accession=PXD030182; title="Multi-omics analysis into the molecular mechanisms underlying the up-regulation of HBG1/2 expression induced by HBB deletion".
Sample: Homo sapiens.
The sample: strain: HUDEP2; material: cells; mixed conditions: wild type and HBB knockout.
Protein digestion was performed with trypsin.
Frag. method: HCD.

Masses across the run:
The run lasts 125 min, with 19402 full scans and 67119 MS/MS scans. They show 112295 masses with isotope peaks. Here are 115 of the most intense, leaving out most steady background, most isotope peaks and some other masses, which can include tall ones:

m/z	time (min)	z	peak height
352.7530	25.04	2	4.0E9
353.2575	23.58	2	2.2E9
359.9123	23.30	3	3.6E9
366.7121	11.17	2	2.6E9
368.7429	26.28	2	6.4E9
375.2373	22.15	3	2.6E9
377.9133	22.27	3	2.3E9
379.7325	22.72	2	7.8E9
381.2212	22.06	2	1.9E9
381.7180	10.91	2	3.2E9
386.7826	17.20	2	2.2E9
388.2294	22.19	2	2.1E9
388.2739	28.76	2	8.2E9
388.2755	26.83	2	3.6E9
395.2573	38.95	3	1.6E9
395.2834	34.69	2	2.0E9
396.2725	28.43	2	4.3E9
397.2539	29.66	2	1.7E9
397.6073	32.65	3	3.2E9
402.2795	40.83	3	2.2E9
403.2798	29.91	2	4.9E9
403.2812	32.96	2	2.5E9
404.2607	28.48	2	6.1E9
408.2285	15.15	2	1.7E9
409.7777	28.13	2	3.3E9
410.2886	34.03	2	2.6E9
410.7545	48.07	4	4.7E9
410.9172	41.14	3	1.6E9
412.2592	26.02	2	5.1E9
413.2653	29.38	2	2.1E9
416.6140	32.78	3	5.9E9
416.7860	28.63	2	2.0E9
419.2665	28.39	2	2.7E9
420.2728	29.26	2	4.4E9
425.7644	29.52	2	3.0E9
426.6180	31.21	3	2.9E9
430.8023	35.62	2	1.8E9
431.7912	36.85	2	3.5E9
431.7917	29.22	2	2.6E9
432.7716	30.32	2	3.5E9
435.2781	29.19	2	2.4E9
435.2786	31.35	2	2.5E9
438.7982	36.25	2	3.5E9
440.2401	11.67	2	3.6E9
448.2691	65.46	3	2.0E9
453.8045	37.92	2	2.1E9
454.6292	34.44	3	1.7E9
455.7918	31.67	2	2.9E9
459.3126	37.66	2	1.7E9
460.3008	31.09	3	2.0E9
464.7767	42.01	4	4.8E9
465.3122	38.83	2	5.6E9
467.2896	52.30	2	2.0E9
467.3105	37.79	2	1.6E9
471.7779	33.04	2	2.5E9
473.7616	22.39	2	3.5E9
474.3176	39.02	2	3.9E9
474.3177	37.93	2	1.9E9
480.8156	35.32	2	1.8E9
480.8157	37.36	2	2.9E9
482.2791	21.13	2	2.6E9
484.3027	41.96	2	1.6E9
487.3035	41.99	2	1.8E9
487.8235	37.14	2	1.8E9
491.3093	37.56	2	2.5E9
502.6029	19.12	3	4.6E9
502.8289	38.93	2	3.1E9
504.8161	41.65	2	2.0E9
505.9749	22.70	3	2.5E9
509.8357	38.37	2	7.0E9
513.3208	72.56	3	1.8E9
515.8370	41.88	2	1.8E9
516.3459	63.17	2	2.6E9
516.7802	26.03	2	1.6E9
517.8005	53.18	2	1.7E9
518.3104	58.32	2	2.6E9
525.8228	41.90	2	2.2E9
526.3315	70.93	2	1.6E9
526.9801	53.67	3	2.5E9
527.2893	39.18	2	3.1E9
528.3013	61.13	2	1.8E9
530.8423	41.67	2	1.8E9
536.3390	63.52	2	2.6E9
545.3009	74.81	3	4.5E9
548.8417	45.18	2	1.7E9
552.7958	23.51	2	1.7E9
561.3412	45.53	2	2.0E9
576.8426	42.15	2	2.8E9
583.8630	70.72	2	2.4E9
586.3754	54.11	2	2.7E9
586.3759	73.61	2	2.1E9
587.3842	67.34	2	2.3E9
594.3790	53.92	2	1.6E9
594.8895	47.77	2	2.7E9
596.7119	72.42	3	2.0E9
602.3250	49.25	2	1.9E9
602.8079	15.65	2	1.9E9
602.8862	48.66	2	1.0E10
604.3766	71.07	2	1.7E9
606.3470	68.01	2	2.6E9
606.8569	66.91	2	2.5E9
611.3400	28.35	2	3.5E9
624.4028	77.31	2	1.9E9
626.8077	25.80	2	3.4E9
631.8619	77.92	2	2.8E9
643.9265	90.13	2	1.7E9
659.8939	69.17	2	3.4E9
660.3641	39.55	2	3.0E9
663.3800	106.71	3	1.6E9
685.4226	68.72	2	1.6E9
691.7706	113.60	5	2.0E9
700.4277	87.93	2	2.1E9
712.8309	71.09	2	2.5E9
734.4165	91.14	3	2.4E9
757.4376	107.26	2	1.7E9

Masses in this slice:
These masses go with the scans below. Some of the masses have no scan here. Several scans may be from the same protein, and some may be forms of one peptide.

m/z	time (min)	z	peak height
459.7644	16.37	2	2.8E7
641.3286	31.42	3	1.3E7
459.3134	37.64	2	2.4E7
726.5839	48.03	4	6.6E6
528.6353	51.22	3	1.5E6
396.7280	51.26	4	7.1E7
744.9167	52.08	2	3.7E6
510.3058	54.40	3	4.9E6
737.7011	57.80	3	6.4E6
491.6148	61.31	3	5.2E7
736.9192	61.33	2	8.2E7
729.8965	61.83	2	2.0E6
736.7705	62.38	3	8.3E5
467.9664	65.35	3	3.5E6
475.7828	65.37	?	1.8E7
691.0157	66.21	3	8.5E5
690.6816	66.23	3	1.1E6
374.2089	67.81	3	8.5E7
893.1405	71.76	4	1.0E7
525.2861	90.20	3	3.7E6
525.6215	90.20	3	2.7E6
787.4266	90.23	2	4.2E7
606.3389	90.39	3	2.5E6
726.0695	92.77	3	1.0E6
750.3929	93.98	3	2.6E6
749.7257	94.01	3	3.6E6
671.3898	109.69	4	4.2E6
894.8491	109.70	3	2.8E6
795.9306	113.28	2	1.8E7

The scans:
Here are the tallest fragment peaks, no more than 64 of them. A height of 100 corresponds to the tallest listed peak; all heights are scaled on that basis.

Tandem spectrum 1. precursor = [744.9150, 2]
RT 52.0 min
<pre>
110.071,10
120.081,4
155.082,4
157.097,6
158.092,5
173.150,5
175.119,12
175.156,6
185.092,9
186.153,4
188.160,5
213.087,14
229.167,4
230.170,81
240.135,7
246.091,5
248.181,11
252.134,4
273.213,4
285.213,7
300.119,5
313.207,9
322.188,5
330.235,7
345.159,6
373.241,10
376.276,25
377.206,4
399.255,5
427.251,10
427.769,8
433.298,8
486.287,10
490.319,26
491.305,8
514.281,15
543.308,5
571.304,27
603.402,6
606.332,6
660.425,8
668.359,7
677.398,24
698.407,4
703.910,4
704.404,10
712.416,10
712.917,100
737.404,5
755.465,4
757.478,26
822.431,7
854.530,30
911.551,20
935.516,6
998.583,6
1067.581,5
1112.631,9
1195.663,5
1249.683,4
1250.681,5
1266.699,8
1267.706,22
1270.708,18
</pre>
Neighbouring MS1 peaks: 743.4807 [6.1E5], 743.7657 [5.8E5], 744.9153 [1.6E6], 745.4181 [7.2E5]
Peptide: [+229.1629]-M[+15.9949]NSGPPGLGGK[+229.1629] - 99%
From: Ribosome biogenesis regulatory protein homolog (RRS1, Q15050)
Fragment assignments: 712.92 prec-CH4SO++, 230.17 whole tag, 854.53 y7, 571.30 b4-CH4SO, 490.32 y3, 757.48 y6, 376.28 y1, 911.55 y8, 514.28 b3-CH4SO, 427.25 b2-CH4SO, 1112.63 y10, 433.30 y2, 660.43 y5, 427.77 y7++, 668.36 b5-CH4SO, 822.43 b7-CH4SO, 603.40 y4, 998.58 y9, 935.52 b8-CH4SO, 377.21 b1, 252.13 int(GPP)

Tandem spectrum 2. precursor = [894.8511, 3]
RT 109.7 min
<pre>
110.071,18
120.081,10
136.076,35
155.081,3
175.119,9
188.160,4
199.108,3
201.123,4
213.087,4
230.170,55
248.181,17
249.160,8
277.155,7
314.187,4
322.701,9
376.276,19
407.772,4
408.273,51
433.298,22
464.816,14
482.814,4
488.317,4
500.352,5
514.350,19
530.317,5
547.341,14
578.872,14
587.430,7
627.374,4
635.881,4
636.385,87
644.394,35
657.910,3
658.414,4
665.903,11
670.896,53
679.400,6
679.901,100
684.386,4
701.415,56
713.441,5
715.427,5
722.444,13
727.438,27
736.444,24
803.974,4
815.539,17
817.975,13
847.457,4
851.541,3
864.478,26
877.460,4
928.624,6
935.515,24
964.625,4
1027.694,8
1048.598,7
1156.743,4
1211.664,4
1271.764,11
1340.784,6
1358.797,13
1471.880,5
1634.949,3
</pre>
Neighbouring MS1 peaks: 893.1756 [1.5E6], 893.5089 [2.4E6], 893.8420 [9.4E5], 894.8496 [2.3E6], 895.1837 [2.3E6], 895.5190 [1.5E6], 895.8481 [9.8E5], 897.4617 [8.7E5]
Peptide: [+229.1629]-K[+229.1629]LDIVEDSIYIAYGPNGK[+229.1629] - 99%
From: RNA-binding protein 12 (RBM12, Q9NTZ6)
Fragment assignments: 679.90 b8++, 636.39 b7++, 701.42 y5, 230.17 whole tag, 670.90 b8-H2O++, 408.27 b3++, 136.08 Imm-Y, 644.39 y4, 727.44 b9-H2O++, 864.48 y6, 736.44 b9++, 935.52 y7, 433.30 y2, 514.35 b5++, 376.28 y1, 815.54 b3, 578.87 b6++, 464.82 b4++, 547.34 y3, 817.98 b10++, 1358.80 b8, 1271.76 b7, 322.70 y4++, 249.16 int(IY-CO), 1027.69 b5, 1048.60 y8, 277.16 int(IY), 587.43 b1, 928.62 b4, 1340.78 b8-H2O, 1471.88 b9, 530.32 y3-NH3, 1211.66 y9, 1156.74 b6, 847.46 y6-NH3, 314.19 y4-NH3++, 684.39 y5-NH3, 201.12 int(SI), 1634.95 b10, 155.08 int(GP)

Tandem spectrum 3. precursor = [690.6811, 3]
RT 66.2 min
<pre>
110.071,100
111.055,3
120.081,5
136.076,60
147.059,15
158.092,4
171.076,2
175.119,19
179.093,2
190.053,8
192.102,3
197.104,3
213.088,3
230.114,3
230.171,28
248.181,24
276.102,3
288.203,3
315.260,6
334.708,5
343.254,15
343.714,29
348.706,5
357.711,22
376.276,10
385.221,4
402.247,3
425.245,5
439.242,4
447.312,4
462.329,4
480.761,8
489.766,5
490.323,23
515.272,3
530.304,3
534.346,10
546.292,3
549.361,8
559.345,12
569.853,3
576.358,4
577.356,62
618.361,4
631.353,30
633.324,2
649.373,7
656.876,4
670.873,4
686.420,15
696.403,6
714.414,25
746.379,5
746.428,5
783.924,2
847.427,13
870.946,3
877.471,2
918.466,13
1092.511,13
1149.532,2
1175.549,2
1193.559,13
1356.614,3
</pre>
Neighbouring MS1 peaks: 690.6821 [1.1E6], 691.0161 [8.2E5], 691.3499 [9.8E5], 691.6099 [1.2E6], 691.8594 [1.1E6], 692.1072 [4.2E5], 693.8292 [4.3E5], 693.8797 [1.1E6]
Peptide: [+229.1629]-LFSHYTC[+71.0371]ATDTQNIR - 90%
From: Guanine nucleotide-binding protein subunit alpha-15 (GNA15, P30679)
Fragment assignments: 110.07 Imm-H, 577.36 b3, 136.08 Imm-Y, 631.35 y5, 230.17 whole tag, 714.41 b4, 490.32 b2, 357.71 b4++, 175.12 y1, 686.42 a4, 343.25 b1, 1193.56 y10, 918.47 y8, 1092.51 y9, 847.43 y7, 559.35 b3-H2O, 480.76 b6-H2O++, 549.36 a3, 696.40 b4-H2O, 315.26 a1, 746.38 y6, 348.71 b4-H2O++, 489.77 b6++, 120.08 Imm-F, 158.09 y1-NH3, 385.22 y3-NH3, 439.24 b5++, 462.33 a2, 276.10 int(TC[+71.0371]), 288.20 y2, 530.30 y4, 1356.61 y11, 230.11 int(TQ), 402.25 y3, 877.47 b5, 1175.55 y10-H2O

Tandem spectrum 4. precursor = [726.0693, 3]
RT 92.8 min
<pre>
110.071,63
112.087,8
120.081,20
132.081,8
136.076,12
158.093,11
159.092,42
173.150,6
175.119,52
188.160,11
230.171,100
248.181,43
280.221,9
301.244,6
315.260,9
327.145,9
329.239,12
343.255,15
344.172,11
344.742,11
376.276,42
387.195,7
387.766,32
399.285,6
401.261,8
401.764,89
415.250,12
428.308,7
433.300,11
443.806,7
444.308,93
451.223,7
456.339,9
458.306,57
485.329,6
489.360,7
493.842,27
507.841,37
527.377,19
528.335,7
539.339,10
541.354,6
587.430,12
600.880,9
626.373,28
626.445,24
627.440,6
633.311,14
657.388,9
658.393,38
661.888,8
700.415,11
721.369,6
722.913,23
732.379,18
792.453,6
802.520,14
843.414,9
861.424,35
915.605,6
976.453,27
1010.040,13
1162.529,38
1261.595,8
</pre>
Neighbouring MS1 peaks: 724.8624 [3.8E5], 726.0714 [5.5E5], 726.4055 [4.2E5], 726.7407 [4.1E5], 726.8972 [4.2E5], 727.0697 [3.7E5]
Peptide: [+229.1629]-K[+229.1629]TNLVWDEVSGQWR - 99%
From: Ribosome biogenesis regulatory protein homolog (RRS1, Q15050)
Fragment assignments: 230.17 whole tag, 401.76 b3++, 458.31 b4++, 175.12 y1, 159.09 Imm-W, 1162.53 y9, 658.39 b7++, 507.84 b5++, 861.42 y7, 976.45 y8, 722.91 b8++, 732.38 y6, 802.52 b3, 633.31 y5, 587.43 b1, 344.17 y2-NH3, 158.09 y1-NH3, 344.74 b2++, 843.41 y7-H2O, 600.88 b6++, 112.09 Imm-R-NH3, 1261.60 y10, 915.61 b4

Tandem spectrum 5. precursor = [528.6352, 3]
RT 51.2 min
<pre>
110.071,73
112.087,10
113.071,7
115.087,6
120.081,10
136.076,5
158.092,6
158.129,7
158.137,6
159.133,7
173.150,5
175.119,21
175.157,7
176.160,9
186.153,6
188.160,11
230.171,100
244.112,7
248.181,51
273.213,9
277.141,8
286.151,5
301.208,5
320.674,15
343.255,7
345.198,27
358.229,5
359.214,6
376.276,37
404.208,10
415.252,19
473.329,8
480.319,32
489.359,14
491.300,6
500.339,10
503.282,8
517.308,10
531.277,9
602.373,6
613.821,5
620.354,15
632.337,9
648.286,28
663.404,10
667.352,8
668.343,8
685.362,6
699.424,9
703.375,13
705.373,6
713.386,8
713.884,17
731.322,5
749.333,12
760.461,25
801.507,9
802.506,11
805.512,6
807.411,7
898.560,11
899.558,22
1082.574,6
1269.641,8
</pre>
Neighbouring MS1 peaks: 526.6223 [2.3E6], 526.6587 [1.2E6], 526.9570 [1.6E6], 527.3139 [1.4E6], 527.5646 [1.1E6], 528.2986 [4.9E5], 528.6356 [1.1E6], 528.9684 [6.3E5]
Peptide: [+229.1629]-DWHRPC[+71.0371]LK[+229.1629] - 90%
From: Cysteine-rich protein 1 (CRIP1, P50238)
Fragment assignments: 230.17 whole tag, 110.07 Imm-H, 376.28 y1, 345.20 b1, 760.46 y4, 620.35 y7++, 489.36 y2, 112.09 Imm-R-NH3, 663.40 y3, 404.21 b4-NH3++, 531.28 b2, 503.28 a2, 668.34 b3, 807.41 b4-NH3

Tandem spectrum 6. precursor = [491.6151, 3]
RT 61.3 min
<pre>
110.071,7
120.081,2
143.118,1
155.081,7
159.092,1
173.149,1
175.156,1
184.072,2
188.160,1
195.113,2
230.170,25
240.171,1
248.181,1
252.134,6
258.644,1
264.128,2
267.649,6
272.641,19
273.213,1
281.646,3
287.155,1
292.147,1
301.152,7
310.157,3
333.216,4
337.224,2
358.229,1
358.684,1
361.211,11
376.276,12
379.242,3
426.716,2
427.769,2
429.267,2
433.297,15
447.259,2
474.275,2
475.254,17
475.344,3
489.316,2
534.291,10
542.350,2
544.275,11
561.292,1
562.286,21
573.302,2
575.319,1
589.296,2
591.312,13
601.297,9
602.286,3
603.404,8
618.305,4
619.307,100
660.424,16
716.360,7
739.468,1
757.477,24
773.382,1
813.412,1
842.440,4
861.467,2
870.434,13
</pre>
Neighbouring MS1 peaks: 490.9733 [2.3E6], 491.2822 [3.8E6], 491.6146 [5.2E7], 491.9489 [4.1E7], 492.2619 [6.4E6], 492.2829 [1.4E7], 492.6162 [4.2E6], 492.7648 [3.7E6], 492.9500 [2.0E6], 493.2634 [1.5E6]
Against scan 1, the neutral mass is about 15.99 Da lighter. Recurring here: that scan's y1, y2, y4, y5, y6 and y7++. Shifted by that mass: that scan's b1 to 361.21.
Peptide: [+229.1629]-MNSGPPGLGGK[+229.1629] - 99%
From: Ribosome biogenesis regulatory protein homolog (RRS1, Q15050)
Fragment assignments: 619.31 b4, 230.17 whole tag, 757.48 y6, 562.29 b3, 475.25 b2, 660.42 y5, 433.30 y2, 870.43 b7, 591.31 a4, 376.28 y1, 544.28 b3-H2O, 361.21 b1, 534.29 a3, 601.30 b4-H2O, 603.40 y4, 155.08 int(GP), 716.36 b5, 252.13 int(GPP), 842.44 a7, 333.22 a1, 602.29 b4-NH3, 379.24 y6++, 447.26 a2, 427.77 y7++, 195.11 int(PP), 813.41 b6

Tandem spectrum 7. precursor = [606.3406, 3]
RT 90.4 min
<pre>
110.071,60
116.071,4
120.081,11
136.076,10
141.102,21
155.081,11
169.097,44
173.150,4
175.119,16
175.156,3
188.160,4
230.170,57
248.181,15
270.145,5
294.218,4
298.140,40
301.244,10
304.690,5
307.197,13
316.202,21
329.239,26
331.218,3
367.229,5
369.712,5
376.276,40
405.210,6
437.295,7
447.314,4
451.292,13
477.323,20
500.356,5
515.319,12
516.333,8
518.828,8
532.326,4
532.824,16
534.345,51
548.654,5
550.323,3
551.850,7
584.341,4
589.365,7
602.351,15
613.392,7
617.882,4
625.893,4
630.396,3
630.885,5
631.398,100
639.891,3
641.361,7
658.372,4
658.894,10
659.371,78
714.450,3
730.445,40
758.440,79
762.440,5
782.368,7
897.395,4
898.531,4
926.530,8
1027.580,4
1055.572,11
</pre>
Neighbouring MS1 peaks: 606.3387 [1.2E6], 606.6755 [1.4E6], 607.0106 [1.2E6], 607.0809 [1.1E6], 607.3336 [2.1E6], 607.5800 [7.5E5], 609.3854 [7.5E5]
Peptide: [+229.1629]-VWSGVPAEMPGTK[+229.1629] - 99%
From: Protein FAN (NSMAF, Q92636)
Fragment assignments: 631.40 y4, 758.44 b5, 659.37 b4, 230.17 whole tag, 534.35 y3, 169.10 int(PA), 298.14 int(PAE), 376.28 y1, 730.45 a5, 329.24 b1, 316.20 y4++, 141.10 int(PA-CO), 477.32 y2, 602.35 b3, 307.20 y4-H2O++, 515.32 b2, 155.08 int(PG), 1055.57 b8, 301.24 a1, 926.53 b7, 516.33 y3-H2O, 641.36 b4-H2O, 613.39 y4-H2O, 762.44 y5, 584.34 b3-H2O, 1027.58 a8, 898.53 a7

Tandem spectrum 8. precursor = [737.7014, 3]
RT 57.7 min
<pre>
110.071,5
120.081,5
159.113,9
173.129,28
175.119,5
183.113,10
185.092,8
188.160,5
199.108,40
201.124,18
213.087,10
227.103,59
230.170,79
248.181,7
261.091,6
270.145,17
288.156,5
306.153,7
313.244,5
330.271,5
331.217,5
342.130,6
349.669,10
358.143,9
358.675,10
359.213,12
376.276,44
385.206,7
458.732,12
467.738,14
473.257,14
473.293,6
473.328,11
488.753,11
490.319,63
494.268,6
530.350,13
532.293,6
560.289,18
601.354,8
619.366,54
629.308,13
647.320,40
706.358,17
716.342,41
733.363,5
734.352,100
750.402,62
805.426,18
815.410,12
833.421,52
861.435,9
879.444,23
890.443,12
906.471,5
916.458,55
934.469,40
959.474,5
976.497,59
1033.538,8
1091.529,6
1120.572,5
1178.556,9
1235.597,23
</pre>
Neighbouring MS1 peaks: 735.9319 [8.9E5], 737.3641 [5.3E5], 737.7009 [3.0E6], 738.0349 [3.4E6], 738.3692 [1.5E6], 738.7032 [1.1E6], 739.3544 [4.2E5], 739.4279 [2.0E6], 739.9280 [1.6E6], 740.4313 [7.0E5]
Peptide: [+229.1629]-ENSSSVTVSDPEMENK[+229.1629] - 99%
From: UBAP1-MVB12-associated (UMA)-domain containing protein 1 (UMAD1, C9J7I0)
Fragment assignments: 734.35 b5, 230.17 whole tag, 490.32 y2, 750.40 y4, 227.10 int(PE), 976.50 y6, 916.46 b7-H2O, 619.37 y3, 833.42 b6, 376.28 y1, 716.34 b5-H2O, 647.32 b4, 199.11 int(PE-CO), 934.47 b7, 173.13 int(VT-CO), 879.44 y5, 1235.60 b10, 201.12 int(VT), 560.29 b3, 805.43 a6, 706.36 a5, 270.15 int(SVT-H2O), 473.26 b2, 629.31 b4-H2O, 815.41 b6-H2O, 359.21 b1, 488.75 y6++, 213.09 int(DP), 183.11 int(VT-H2O), 861.44 y5-H2O, 358.14 int(PEM), 1178.56 y8, 601.35 y3-H2O, 1033.54 b8, 185.09 int(DP-CO), 532.29 a3, 473.29 y2-NH3, 342.13 int(DPE), 1091.53 y7, 261.09 int(EM), 331.22 a1, 959.47 y6-NH3, 1120.57 b9, 906.47 a7, 288.16 int(SVT)

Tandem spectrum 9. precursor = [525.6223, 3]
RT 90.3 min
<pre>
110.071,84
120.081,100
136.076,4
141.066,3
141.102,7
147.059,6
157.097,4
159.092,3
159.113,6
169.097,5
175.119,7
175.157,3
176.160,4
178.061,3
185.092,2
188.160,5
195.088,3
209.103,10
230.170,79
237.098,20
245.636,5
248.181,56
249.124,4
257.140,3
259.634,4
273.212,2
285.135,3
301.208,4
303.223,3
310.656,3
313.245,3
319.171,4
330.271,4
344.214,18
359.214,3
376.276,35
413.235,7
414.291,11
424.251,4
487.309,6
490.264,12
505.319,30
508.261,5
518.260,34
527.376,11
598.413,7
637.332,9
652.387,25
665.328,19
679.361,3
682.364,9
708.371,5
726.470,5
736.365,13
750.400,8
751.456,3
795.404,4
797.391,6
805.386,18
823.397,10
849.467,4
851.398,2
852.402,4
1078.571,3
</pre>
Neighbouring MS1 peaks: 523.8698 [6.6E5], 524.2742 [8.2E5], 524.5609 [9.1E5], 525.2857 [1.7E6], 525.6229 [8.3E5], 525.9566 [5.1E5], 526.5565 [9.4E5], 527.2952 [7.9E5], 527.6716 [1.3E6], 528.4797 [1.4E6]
Peptide: [+229.1629]-NC[+71.0371]FASVFEK[+229.1629] selected as M+1 - 90%
From: Actin-related protein 2/3 complex subunit 2 (ARPC2, O15144)
Fragment assignments: 120.08 Imm-F, 230.17 whole tag, 376.28 y1, 518.26 b2, 505.32 y2, 652.39 y3, 665.33 b3, 805.39 b5-H2O, 344.21 b1, 736.37 b4, 490.26 a2, 823.40 b5, 637.33 a3, 487.31 y2-H2O, 708.37 a4, 795.40 a5, 751.46 y4

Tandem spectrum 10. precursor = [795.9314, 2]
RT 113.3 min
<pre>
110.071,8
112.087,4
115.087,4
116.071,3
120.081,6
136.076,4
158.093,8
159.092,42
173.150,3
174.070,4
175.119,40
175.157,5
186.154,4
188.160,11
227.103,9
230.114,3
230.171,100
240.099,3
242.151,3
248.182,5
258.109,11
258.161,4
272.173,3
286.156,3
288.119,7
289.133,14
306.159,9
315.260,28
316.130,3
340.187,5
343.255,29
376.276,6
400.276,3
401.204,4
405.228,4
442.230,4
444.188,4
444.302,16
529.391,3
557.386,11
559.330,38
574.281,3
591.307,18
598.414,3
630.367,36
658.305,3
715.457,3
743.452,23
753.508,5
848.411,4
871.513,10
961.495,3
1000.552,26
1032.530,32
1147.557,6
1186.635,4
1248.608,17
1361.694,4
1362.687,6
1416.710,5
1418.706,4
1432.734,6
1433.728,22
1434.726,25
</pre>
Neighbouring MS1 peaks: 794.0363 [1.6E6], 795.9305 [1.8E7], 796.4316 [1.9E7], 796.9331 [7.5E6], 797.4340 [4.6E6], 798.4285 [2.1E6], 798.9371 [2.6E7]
Peptide: [+229.1629]-ITDAIQEWVMR - 99%
From: CTP synthase 1 (CTPS1, P17812)
Fragment assignments: 230.17 whole tag, 159.09 Imm-W, 175.12 y1, 559.33 b3, 630.37 b4, 1032.53 y8, 343.26 b1, 315.26 a1, 1000.55 b7, 743.45 b5, 591.31 y4, 1248.61 y10, 444.30 b2, 289.13 y2-NH3, 258.11 int(QE), 871.51 b6, 306.16 y2, 158.09 y1-NH3, 288.12 int(TDA), 1147.56 y9, 848.41 y6, 444.19 int(QEW), 442.23 int(AIQE), 258.16 int(WV-CO), 112.09 Imm-R-NH3, 1186.64 b8, 405.23 y3, 401.20 int(TDAI), 240.10 int(QE-H2O), 574.28 y9++, 961.50 y7, 230.11 int(QE-CO), 242.15 int(IQ), 316.13 int(EW), 286.16 int(WV), 715.46 a5

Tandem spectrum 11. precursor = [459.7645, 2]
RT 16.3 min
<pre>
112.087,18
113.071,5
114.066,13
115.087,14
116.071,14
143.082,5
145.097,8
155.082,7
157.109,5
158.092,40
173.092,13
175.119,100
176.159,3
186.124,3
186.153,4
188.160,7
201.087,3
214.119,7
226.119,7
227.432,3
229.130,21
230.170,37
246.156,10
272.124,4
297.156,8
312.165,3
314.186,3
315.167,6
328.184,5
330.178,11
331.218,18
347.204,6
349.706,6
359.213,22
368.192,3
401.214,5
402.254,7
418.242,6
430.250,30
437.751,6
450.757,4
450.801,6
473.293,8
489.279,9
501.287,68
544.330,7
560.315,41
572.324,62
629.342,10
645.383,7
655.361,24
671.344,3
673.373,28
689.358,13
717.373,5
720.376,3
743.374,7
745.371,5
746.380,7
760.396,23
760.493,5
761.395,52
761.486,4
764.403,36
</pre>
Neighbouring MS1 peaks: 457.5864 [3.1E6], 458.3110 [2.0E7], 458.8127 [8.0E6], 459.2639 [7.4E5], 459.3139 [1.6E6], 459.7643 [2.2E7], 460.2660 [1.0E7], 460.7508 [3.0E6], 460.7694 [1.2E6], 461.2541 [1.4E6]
Peptide: [+229.1629]-EAAATAR - 99%
From: Ubiquitin thioesterase otulin (OTULIN, Q96BN8)
Fragment assignments: 175.12 y1, 501.29 b3, 572.32 b4, 560.32 y6, 158.09 y1-NH3, 230.17 whole tag, 430.25 b2, 673.37 b5, 655.36 b5-H2O, 359.21 b1, 229.13 y2-NH3, 112.09 Imm-R-NH3, 331.22 a1, 115.09 int(AA-CO), 173.09 int(AT), 330.18 y3-NH3, 246.16 y2, 489.28 y5, 145.10 int(AT-CO), 473.29 a3, 402.25 a2, 544.33 a4, 214.12 int(AAA), 155.08 int(AT-H2O), 315.17 int(AAAT), 418.24 y4, 347.20 y3, 143.08 int(AA), 401.21 y4-NH3, 157.11 y1-H2O, 450.76 prec-H2O++

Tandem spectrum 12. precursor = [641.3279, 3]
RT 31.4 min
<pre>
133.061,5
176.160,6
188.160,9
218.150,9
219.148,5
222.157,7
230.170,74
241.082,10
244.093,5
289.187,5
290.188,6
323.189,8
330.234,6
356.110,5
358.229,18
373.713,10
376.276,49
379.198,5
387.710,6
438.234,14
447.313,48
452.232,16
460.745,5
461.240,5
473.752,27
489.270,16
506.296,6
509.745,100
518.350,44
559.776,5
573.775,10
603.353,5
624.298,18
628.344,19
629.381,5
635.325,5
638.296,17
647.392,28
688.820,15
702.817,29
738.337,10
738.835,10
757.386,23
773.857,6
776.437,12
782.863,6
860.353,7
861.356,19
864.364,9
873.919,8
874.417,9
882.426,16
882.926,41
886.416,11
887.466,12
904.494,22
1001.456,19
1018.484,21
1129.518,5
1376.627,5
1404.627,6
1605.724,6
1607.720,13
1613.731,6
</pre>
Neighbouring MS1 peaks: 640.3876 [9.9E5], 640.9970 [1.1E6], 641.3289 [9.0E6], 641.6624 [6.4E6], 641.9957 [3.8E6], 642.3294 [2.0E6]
Peptide: [+229.1629]-QMREEDQEEAAK[+229.1629] - 99%
From: Ribosome biogenesis regulatory protein homolog (RRS1, Q15050)
Fragment assignments: 509.75 b6++, 230.17 whole tag, 376.28 y1, 447.31 y2, 518.35 y3, 702.82 b9++, 647.39 y4, 757.39 b4-NH3, 904.49 y6, 1018.48 b6, 1001.46 b6-NH3, 628.34 b3-NH3, 358.23 b1, 638.30 b8++, 452.23 b5++, 489.27 b2, 887.47 y6-NH3, 776.44 y5, 738.84 b10++ M+1, 738.34 b10++, 573.78 b7++, 323.19 b3++, 773.86 b11++, 1404.63 b9, 330.23 a1, 387.71 b4++, 629.38 y4-H2O, 635.33 prec-H2O+++, 379.20 b4-NH3++, 1376.63 a9, 244.09 int(DQ), 1129.52 b7-NH3

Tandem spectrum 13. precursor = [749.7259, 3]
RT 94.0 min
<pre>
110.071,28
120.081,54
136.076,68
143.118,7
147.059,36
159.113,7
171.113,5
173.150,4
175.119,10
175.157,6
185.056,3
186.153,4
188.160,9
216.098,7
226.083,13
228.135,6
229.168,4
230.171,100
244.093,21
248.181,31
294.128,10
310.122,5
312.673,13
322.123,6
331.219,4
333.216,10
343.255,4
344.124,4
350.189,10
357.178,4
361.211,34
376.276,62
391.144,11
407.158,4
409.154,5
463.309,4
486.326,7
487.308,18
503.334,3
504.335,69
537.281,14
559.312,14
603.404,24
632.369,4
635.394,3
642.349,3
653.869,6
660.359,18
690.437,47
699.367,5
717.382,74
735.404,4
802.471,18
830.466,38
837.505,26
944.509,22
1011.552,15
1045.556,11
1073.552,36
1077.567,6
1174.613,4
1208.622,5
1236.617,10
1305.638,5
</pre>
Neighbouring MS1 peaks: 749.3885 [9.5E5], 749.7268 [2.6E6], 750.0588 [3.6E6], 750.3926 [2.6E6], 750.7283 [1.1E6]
Peptide: [+229.1629]-MPTTGINEYC[+71.0371]FSVQK[+229.1629] - 90%
From: Guanine nucleotide-binding protein subunit alpha-15 (GNA15, P30679)
Fragment assignments: 230.17 whole tag, 717.38 b5, 504.34 y2, 136.08 Imm-Y, 376.28 y1, 120.08 Imm-F, 690.44 y4, 830.47 b6, 1073.55 b8, 361.21 b1, 837.51 y5, 603.40 y3, 944.51 b7, 244.09 int(NE), 487.31 y2-NH3, 660.36 b4, 802.47 a6, 1011.55 y6, 559.31 b3, 226.08 int(NE-H2O), 391.14 int(C[+71.0371]FS-H2O), 1045.56 a8, 1236.62 b9, 333.22 a1, 294.13 int(C[+71.0371]F-CO), 486.33 y2-H2O, 143.12 int(GI-CO), 216.10 int(NE-CO), 228.14 int(IN), 322.12 int(C[+71.0371]F), 1208.62 a9, 699.37 b5-H2O, 171.11 int(GI), 409.15 int(C[+71.0371]FS), 1174.61 y7, 357.18 int(INE), 632.37 a4, 407.16 int(NEY), 642.35 b4-H2O

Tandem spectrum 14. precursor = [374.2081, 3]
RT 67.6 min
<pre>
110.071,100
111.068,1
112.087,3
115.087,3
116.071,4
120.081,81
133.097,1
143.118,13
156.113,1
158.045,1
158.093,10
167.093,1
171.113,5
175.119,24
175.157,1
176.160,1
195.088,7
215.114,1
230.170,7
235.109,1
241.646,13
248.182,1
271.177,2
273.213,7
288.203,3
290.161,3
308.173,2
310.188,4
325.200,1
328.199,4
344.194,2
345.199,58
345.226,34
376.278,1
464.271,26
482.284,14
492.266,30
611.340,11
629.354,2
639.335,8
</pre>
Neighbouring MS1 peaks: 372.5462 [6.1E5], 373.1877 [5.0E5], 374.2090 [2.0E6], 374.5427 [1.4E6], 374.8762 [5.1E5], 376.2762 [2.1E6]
Peptide: [+229.1629]-DFFHGLR - 99%
From: RNA-binding protein 12 (RBM12, Q9NTZ6)
Fragment assignments: 110.07 Imm-H, 120.08 Imm-F, 345.20 b1, 345.23 y3, 492.27 b2, 464.27 a2, 175.12 y1, 482.28 y4, 241.65 y4++, 143.12 int(GL-CO), 611.34 a3, 158.09 y1-NH3, 639.34 b3, 195.09 int(HG), 230.17 whole tag, 171.11 int(GL), 328.20 y3-NH3, 112.09 Imm-R-NH3, 288.20 y2, 308.17 int(HGL), 271.18 y2-NH3, 629.35 y5, 167.09 int(HG-CO)

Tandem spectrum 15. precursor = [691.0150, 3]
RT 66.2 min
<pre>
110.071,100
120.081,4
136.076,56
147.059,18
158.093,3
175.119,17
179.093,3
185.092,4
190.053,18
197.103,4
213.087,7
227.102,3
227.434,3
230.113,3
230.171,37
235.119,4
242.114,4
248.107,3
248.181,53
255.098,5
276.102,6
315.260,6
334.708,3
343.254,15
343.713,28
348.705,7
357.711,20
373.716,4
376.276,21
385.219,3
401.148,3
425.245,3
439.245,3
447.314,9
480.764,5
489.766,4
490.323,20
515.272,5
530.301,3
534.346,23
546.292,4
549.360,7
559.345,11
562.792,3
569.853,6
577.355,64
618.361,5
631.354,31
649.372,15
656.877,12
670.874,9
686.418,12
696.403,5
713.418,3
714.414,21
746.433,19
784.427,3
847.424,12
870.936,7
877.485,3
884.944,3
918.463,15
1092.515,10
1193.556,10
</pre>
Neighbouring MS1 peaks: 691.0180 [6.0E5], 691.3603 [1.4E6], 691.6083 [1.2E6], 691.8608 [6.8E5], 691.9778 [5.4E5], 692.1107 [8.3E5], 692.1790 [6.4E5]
Peptide: [+229.1629]-LFSHYTC[+71.0371]ATDTQNIR selected as M+1 - 90%
From: Guanine nucleotide-binding protein subunit alpha-15 (GNA15, P30679)
Fragment assignments: 110.07 Imm-H, 577.36 b3, 136.08 Imm-Y, 230.17 whole tag, 631.35 y5, 714.41 b4, 357.71 b4++, 490.32 b2, 175.12 y1, 343.25 b1, 918.46 y8, 686.42 a4, 847.42 y7, 559.35 b3-H2O, 1092.52 y9, 1193.56 y10, 348.71 b4-H2O++, 549.36 a3, 315.26 a1, 276.10 int(TC[+71.0371]), 480.76 b6-H2O++, 696.40 b4-H2O, 120.08 Imm-F, 489.77 b6++, 385.22 y3-NH3, 248.11 int(TC[+71.0371]-CO), 158.09 y1-NH3, 530.30 y4, 877.49 b5, 230.11 int(TQ), 439.25 b5++

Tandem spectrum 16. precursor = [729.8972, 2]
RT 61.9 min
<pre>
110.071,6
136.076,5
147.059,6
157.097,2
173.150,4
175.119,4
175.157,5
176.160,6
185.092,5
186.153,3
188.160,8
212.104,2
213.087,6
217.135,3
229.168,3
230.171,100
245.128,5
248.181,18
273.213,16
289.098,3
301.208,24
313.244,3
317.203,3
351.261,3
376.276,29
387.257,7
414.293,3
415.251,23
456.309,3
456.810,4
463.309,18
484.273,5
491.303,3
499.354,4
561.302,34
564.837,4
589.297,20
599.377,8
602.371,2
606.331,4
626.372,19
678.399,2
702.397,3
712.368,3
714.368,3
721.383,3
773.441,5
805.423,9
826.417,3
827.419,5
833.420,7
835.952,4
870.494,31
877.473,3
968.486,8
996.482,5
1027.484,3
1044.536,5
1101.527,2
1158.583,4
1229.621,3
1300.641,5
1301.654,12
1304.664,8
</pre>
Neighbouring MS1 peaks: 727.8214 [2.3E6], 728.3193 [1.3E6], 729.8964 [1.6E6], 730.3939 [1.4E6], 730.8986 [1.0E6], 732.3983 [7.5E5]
Peptide: [+229.1629]-ANC[+71.0371]PFYSK[+229.1629] - 90%
From: U2 small nuclear ribonucleoprotein auxiliary factor 35 kDa subunit-related protein 1 (ZRSR2P1, Q15695) (or a close relative)
Fragment assignments: 230.17 whole tag, 561.30 a3, 870.49 y5, 376.28 y1, 301.21 b1, 415.25 b2, 589.30 b3, 626.37 y3, 463.31 y2, 273.21 a1, 805.42 a5, 968.49 a6, 833.42 b5, 387.26 a2, 773.44 y4, 136.08 Imm-Y, 1044.54 y6, 245.13 int(PF), 996.48 b6, 1158.58 y7, 721.38 prec-NH3++, 289.10 int(NC[+71.0371]), 217.14 int(PF-CO)

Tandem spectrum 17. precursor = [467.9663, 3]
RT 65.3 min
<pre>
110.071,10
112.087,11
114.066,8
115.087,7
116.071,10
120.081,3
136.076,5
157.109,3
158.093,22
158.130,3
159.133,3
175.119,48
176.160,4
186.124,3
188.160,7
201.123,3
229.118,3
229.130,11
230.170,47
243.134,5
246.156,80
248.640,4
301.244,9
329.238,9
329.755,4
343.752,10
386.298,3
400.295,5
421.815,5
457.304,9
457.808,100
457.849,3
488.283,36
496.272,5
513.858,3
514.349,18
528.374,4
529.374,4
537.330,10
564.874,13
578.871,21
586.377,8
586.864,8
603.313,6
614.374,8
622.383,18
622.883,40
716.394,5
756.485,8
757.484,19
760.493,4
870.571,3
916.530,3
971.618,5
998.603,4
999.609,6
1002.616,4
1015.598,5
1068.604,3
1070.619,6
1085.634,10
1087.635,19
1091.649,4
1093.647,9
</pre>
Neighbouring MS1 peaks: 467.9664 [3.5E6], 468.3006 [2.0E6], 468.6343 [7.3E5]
Peptide: [+229.1629]-VK[+229.1629]LDLEAR - 99%
From: DnaJ homolog subfamily C member 17 (DNAJC17, Q9NVM6)
Fragment assignments: 457.81 b4++, 246.16 y2, 175.12 y1, 230.17 whole tag, 488.28 y4, 158.09 y1-NH3, 578.87 b6++, 514.35 b5++, 112.09 Imm-R-NH3, 229.13 y2-NH3, 537.33 y7++, 343.75 b2++, 301.24 a1, 329.24 b1, 586.38 int(K[+229.1629]LD), 603.31 y5, 716.39 y6, 400.30 b3++, 243.13 int(LE), 201.12 int(LD-CO), 229.12 int(LD), 157.11 y1-H2O

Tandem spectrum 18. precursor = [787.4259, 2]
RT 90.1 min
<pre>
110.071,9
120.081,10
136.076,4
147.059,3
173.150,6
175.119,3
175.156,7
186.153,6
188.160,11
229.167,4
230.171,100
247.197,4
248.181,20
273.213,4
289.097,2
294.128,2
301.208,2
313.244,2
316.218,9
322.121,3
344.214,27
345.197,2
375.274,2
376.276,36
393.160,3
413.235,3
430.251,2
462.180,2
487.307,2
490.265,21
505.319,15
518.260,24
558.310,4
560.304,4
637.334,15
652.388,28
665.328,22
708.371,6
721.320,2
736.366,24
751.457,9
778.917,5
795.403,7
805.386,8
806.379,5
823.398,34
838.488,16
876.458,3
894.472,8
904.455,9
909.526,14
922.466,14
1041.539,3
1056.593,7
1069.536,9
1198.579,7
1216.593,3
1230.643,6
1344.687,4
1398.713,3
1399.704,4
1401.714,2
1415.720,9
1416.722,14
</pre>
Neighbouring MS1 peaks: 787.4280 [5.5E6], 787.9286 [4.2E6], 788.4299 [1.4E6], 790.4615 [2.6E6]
Peptide: [+229.1629]-NC[+71.0371]FASVFEK[+229.1629] - 90%
From: Actin-related protein 2/3 complex subunit 2 (ARPC2, O15144)
Fragment assignments: 230.17 whole tag, 376.28 y1, 823.40 b5, 652.39 y3, 344.21 b1, 518.26 b2, 736.37 b4, 665.33 b3, 490.27 a2, 838.49 y5, 637.33 a3, 505.32 y2, 909.53 y6, 922.47 b6, 120.08 Imm-F, 751.46 y4, 316.22 a1, 1069.54 b7, 904.46 b6-H2O, 894.47 a6, 805.39 b5-H2O, 1056.59 y7, 1198.58 b8, 795.40 a5, 708.37 a4, 1230.64 y8, 778.92 prec-NH3++, 806.38 b5-NH3, 393.16 int(C[+71.0371]FA), 322.12 int(C[+71.0371]F), 1041.54 a7, 487.31 y2-H2O, 294.13 int(C[+71.0371]F-CO)

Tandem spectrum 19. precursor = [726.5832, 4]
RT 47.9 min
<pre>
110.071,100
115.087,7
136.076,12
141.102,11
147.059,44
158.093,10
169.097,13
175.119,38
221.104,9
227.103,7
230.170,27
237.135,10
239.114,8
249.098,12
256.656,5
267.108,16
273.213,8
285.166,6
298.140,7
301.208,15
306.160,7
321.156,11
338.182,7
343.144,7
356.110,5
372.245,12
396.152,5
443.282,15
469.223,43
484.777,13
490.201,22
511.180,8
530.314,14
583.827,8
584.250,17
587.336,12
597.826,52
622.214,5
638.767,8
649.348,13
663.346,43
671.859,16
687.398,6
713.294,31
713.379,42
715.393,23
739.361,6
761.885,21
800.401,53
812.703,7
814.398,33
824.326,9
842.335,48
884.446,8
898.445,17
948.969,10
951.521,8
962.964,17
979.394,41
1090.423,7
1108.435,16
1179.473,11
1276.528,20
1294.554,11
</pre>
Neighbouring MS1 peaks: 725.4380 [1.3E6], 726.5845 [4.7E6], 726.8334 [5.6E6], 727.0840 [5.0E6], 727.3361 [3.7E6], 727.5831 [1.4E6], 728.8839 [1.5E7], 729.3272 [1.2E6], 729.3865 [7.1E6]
Peptide: [+229.1629]-AAASGQPRPEMQC[+71.0371]PAEHEEDMYR - 90%
From: Ubiquitin thioesterase otulin (OTULIN, Q96BN8)
Fragment assignments: 110.07 Imm-H, 597.83 b10++, 842.34 y6, 469.22 y3, 663.35 b11++, 979.39 y7, 175.12 y1, 814.40 b13++, 713.29 y5, 230.17 whole tag, 715.39 b6, 490.20 y7++, 1276.53 y10, 898.45 b15++, 962.96 b16++, 584.25 y4, 1108.44 y8, 267.11 int(EH), 301.21 b1, 443.28 b3, 530.31 b4, 169.10 int(PA), 484.78 b8++, 136.08 Imm-Y, 587.34 b5, 249.10 int(EH-H2O), 372.25 b2, 141.10 int(PA-CO), 321.16 y2-NH3, 1179.47 y9, 158.09 y1-NH3, 824.33 y6-H2O, 239.11 int(EH-CO), 638.77 y10++, 273.21 a1, 951.52 b8-NH3, 511.18 int(HEED), 343.14 int(C[+71.0371]PA), 227.10 int(PE), 338.18 y2, 298.14 int(PAE), 1090.42 y8-H2O, 687.40 a6, 739.36 int(PRPEMQ), 396.15 int(EHE)

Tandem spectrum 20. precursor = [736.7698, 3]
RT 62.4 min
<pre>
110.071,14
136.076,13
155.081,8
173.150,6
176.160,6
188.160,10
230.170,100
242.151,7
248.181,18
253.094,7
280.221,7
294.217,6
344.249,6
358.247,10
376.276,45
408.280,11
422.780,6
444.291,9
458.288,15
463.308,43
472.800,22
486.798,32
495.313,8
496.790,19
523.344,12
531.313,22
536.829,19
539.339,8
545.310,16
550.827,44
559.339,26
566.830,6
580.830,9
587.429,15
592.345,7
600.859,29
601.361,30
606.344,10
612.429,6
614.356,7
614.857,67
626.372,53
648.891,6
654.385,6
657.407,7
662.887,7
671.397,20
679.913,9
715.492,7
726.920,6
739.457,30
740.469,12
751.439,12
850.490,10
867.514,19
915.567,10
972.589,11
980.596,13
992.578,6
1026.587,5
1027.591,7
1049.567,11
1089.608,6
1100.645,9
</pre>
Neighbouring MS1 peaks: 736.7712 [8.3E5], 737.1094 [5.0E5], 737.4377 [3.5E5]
Peptide: [+229.1629]-K[+229.1629]QQEQQLQLYSK[+229.1629] - 99%
From: Protein FAN (NSMAF, Q92636)
Fragment assignments: 230.17 whole tag, 614.86 b6++, 626.37 y3, 376.28 y1, 550.83 b5++, 463.31 y2, 486.80 b4++, 739.46 y4, 671.40 b7++, 867.51 y5, 587.43 b1, 136.08 Imm-Y, 980.60 y6, 972.59 b4, 850.49 y5-NH3, 358.25 b2++, 606.34 b6-NH3++, 1100.65 b5, 662.89 b7-NH3++, 715.49 b2, 242.15 int(QL), 294.22 b1++, 726.92 b8-NH3++

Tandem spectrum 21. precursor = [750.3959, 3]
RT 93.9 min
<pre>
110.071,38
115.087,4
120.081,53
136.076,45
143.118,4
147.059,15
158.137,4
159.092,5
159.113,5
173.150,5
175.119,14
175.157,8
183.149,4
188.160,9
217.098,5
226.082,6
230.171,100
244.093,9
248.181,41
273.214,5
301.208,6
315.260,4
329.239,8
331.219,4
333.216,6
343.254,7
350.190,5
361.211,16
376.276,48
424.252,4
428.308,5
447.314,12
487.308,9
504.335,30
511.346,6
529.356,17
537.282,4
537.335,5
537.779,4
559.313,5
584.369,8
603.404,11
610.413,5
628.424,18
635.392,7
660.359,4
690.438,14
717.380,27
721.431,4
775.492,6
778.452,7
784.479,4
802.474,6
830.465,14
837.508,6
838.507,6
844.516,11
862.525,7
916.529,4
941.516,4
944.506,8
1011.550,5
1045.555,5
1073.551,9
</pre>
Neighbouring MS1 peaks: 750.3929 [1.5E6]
Peptide: [+229.1629]-MPTTGINEYC[+71.0371]FSVQK[+229.1629] selected as M+2 - 90%
From: Guanine nucleotide-binding protein subunit alpha-15 (GNA15, P30679)
Fragment assignments: 230.17 whole tag, 120.08 Imm-F, 376.28 y1, 136.08 Imm-Y, 504.34 y2, 717.38 b5, 361.21 b1, 830.47 b6, 690.44 y4, 603.40 y3, 487.31 y2-NH3, 1073.55 b8, 944.51 b7, 802.47 a6, 837.51 y5, 838.51 y5 M+1, 333.22 a1, 1045.56 a8, 559.31 b3, 1011.55 y6, 660.36 b4

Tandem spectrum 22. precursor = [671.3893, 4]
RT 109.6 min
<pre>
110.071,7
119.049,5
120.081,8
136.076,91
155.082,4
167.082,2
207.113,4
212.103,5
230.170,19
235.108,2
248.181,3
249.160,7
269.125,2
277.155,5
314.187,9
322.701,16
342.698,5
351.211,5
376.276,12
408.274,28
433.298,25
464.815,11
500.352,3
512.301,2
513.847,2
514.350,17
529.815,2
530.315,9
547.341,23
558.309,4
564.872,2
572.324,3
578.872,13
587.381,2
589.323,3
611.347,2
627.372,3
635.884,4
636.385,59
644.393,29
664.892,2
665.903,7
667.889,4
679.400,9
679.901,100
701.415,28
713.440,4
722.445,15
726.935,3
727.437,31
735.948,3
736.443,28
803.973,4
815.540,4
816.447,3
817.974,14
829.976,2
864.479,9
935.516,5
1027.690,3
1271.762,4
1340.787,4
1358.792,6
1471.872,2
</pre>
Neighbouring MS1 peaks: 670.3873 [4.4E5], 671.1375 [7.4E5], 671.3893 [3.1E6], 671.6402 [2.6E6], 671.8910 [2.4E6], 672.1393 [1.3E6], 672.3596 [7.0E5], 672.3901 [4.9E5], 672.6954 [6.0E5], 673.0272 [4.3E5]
Same neutral mass as scan 2, in a different charge state and at about the same time. Recurring here: that scan's y1, y2, y3, y4, y4++, y5, y6 and y7.
Peptide: [+229.1629]-K[+229.1629]LDIVEDSIYIAYGPNGK[+229.1629] - 99%
From: RNA-binding protein 12 (RBM12, Q9NTZ6)
Fragment assignments: 679.90 b8++, 136.08 Imm-Y, 636.39 b7++, 727.44 b9-H2O++, 644.39 y4, 736.44 b9++, 408.27 b3++, 701.42 y5, 433.30 y2, 547.34 y3, 230.17 whole tag, 514.35 b5++, 322.70 y4++, 817.97 b10++, 578.87 b6++, 376.28 y1, 464.82 b4++, 864.48 y6, 314.19 y4-NH3++, 530.32 y3-NH3, 249.16 int(IY-CO), 1358.79 b8, 351.21 y5++, 277.16 int(IY), 212.10 int(PN), 342.70 y5-NH3++, 935.52 y7, 1271.76 b7, 815.54 b3, 155.08 int(GP), 207.11 int(AY-CO), 1340.79 b8-H2O, 1027.69 b5, 627.37 y4-NH3, 269.13 int(GPN), 1471.87 b9, 235.11 int(AY)

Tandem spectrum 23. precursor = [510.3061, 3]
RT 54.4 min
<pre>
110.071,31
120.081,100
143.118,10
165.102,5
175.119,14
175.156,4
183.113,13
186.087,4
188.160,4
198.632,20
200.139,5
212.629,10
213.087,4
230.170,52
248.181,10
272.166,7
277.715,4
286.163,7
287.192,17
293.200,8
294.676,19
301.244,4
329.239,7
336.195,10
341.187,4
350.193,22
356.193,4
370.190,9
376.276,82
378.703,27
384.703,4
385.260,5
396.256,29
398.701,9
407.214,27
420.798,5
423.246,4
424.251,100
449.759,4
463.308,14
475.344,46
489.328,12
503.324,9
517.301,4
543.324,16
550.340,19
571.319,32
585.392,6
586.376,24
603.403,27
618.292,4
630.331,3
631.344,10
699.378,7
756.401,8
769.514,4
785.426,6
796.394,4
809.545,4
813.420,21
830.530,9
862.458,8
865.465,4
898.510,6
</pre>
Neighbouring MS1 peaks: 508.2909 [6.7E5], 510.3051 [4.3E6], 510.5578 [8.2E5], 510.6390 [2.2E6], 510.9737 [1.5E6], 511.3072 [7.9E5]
Peptide: [+229.1629]-GHFQGGIQVK[+229.1629] - 99%
From: Protein DBF4 homolog A (DBF4, Q9UBU7)
Fragment assignments: 424.25 b2, 120.08 Imm-F, 376.28 y1, 230.17 whole tag, 475.34 y2, 571.32 b3, 110.07 Imm-H, 396.26 a2, 603.40 y3, 378.70 b5++, 407.21 b6++, 586.38 y3-NH3, 350.19 b4++, 813.42 b6, 287.19 b1, 543.32 a3, 212.63 b2++, 370.19 b5-NH3++, 830.53 y6, 398.70 b6-NH3++, 756.40 b5, 699.38 b4, 286.16 b3++, 785.43 a6, 585.39 y3-H2O, 796.39 b6-NH3, 356.19 int(QGGI), 341.19 b4-H2O++, 186.09 int(QG)

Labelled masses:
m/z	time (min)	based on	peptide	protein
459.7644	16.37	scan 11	[+229.1629]-EAAATAR	OTULIN
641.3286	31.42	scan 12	[+229.1629]-QMREEDQEEAAK[+229.1629]	RRS1
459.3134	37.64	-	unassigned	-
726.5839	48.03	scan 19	[+229.1629]-AAASGQPRPEMQC[+71.0371]PAEHEEDMYR	OTULIN
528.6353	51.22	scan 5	[+229.1629]-DWHRPC[+71.0371]LK[+229.1629]	CRIP1
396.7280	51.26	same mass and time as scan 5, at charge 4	[+229.1629]-DWHRPC[+71.0371]LK[+229.1629]	CRIP1
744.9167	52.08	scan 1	[+229.1629]-M[+15.9949]NSGPPGLGGK[+229.1629]	RRS1
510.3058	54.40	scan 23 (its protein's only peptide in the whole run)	[+229.1629]-GHFQGGIQVK[+229.1629]	DBF4 (rests on one peptide)
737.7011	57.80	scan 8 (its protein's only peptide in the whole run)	[+229.1629]-ENSSSVTVSDPEMENK[+229.1629]	UMAD1 (rests on one peptide)
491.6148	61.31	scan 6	[+229.1629]-MNSGPPGLGGK[+229.1629]	RRS1
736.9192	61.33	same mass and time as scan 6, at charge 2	[+229.1629]-MNSGPPGLGGK[+229.1629]	RRS1
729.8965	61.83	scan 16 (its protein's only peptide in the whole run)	[+229.1629]-ANC[+71.0371]PFYSK[+229.1629]	ZRSR2P1 (or a close relative) (rests on one peptide)
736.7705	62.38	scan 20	[+229.1629]-K[+229.1629]QQEQQLQLYSK[+229.1629]	NSMAF
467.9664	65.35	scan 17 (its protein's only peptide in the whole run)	[+229.1629]-VK[+229.1629]LDLEAR	DNAJC17 (rests on one peptide)
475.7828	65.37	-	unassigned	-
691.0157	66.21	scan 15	[+229.1629]-LFSHYTC[+71.0371]ATDTQNIR selected as M+1	GNA15
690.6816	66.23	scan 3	[+229.1629]-LFSHYTC[+71.0371]ATDTQNIR	GNA15
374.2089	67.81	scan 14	[+229.1629]-DFFHGLR	RBM12
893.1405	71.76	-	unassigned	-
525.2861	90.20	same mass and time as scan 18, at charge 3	[+229.1629]-NC[+71.0371]FASVFEK[+229.1629]	ARPC2
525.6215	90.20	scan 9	[+229.1629]-NC[+71.0371]FASVFEK[+229.1629] selected as M+1	ARPC2
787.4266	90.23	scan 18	[+229.1629]-NC[+71.0371]FASVFEK[+229.1629]	ARPC2
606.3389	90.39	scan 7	[+229.1629]-VWSGVPAEMPGTK[+229.1629]	NSMAF
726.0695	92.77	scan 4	[+229.1629]-K[+229.1629]TNLVWDEVSGQWR	RRS1
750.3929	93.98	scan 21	[+229.1629]-MPTTGINEYC[+71.0371]FSVQK[+229.1629] selected as M+2	GNA15
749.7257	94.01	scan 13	[+229.1629]-MPTTGINEYC[+71.0371]FSVQK[+229.1629]	GNA15
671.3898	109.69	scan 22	[+229.1629]-K[+229.1629]LDIVEDSIYIAYGPNGK[+229.1629]	RBM12
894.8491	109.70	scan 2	[+229.1629]-K[+229.1629]LDIVEDSIYIAYGPNGK[+229.1629]	RBM12
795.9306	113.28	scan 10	[+229.1629]-ITDAIQEWVMR	CTPS1

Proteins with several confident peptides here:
- Scans 1, 4, 6 and 12: 3 peptides of Ribosome biogenesis regulatory protein homolog (RRS1, Q15050). These scans cover residues 128-141, 291-302 and 342-352 of its 365 residues.
- Scans 2, 14 and 22: 2 peptides of RNA-binding protein 12 (RBM12, Q9NTZ6). These scans cover residues 322-328 and 452-469 of its 932 residues.
- Scans 3, 13, 15 and 21: 2 peptides of Guanine nucleotide-binding protein subunit alpha-15 (GNA15, P30679). These scans cover residues 187-201 and 339-353 of its 374 residues.
- Scans 7 and 20: 2 peptides of Protein FAN (NSMAF, Q92636). These scans cover residues 7-18 and 738-750 of its 917 residues.
- Scans 11 and 19: 2 peptides of Ubiquitin thioesterase otulin (OTULIN, Q96BN8). These scans cover residues 24-30 and 35-57 of its 352 residues.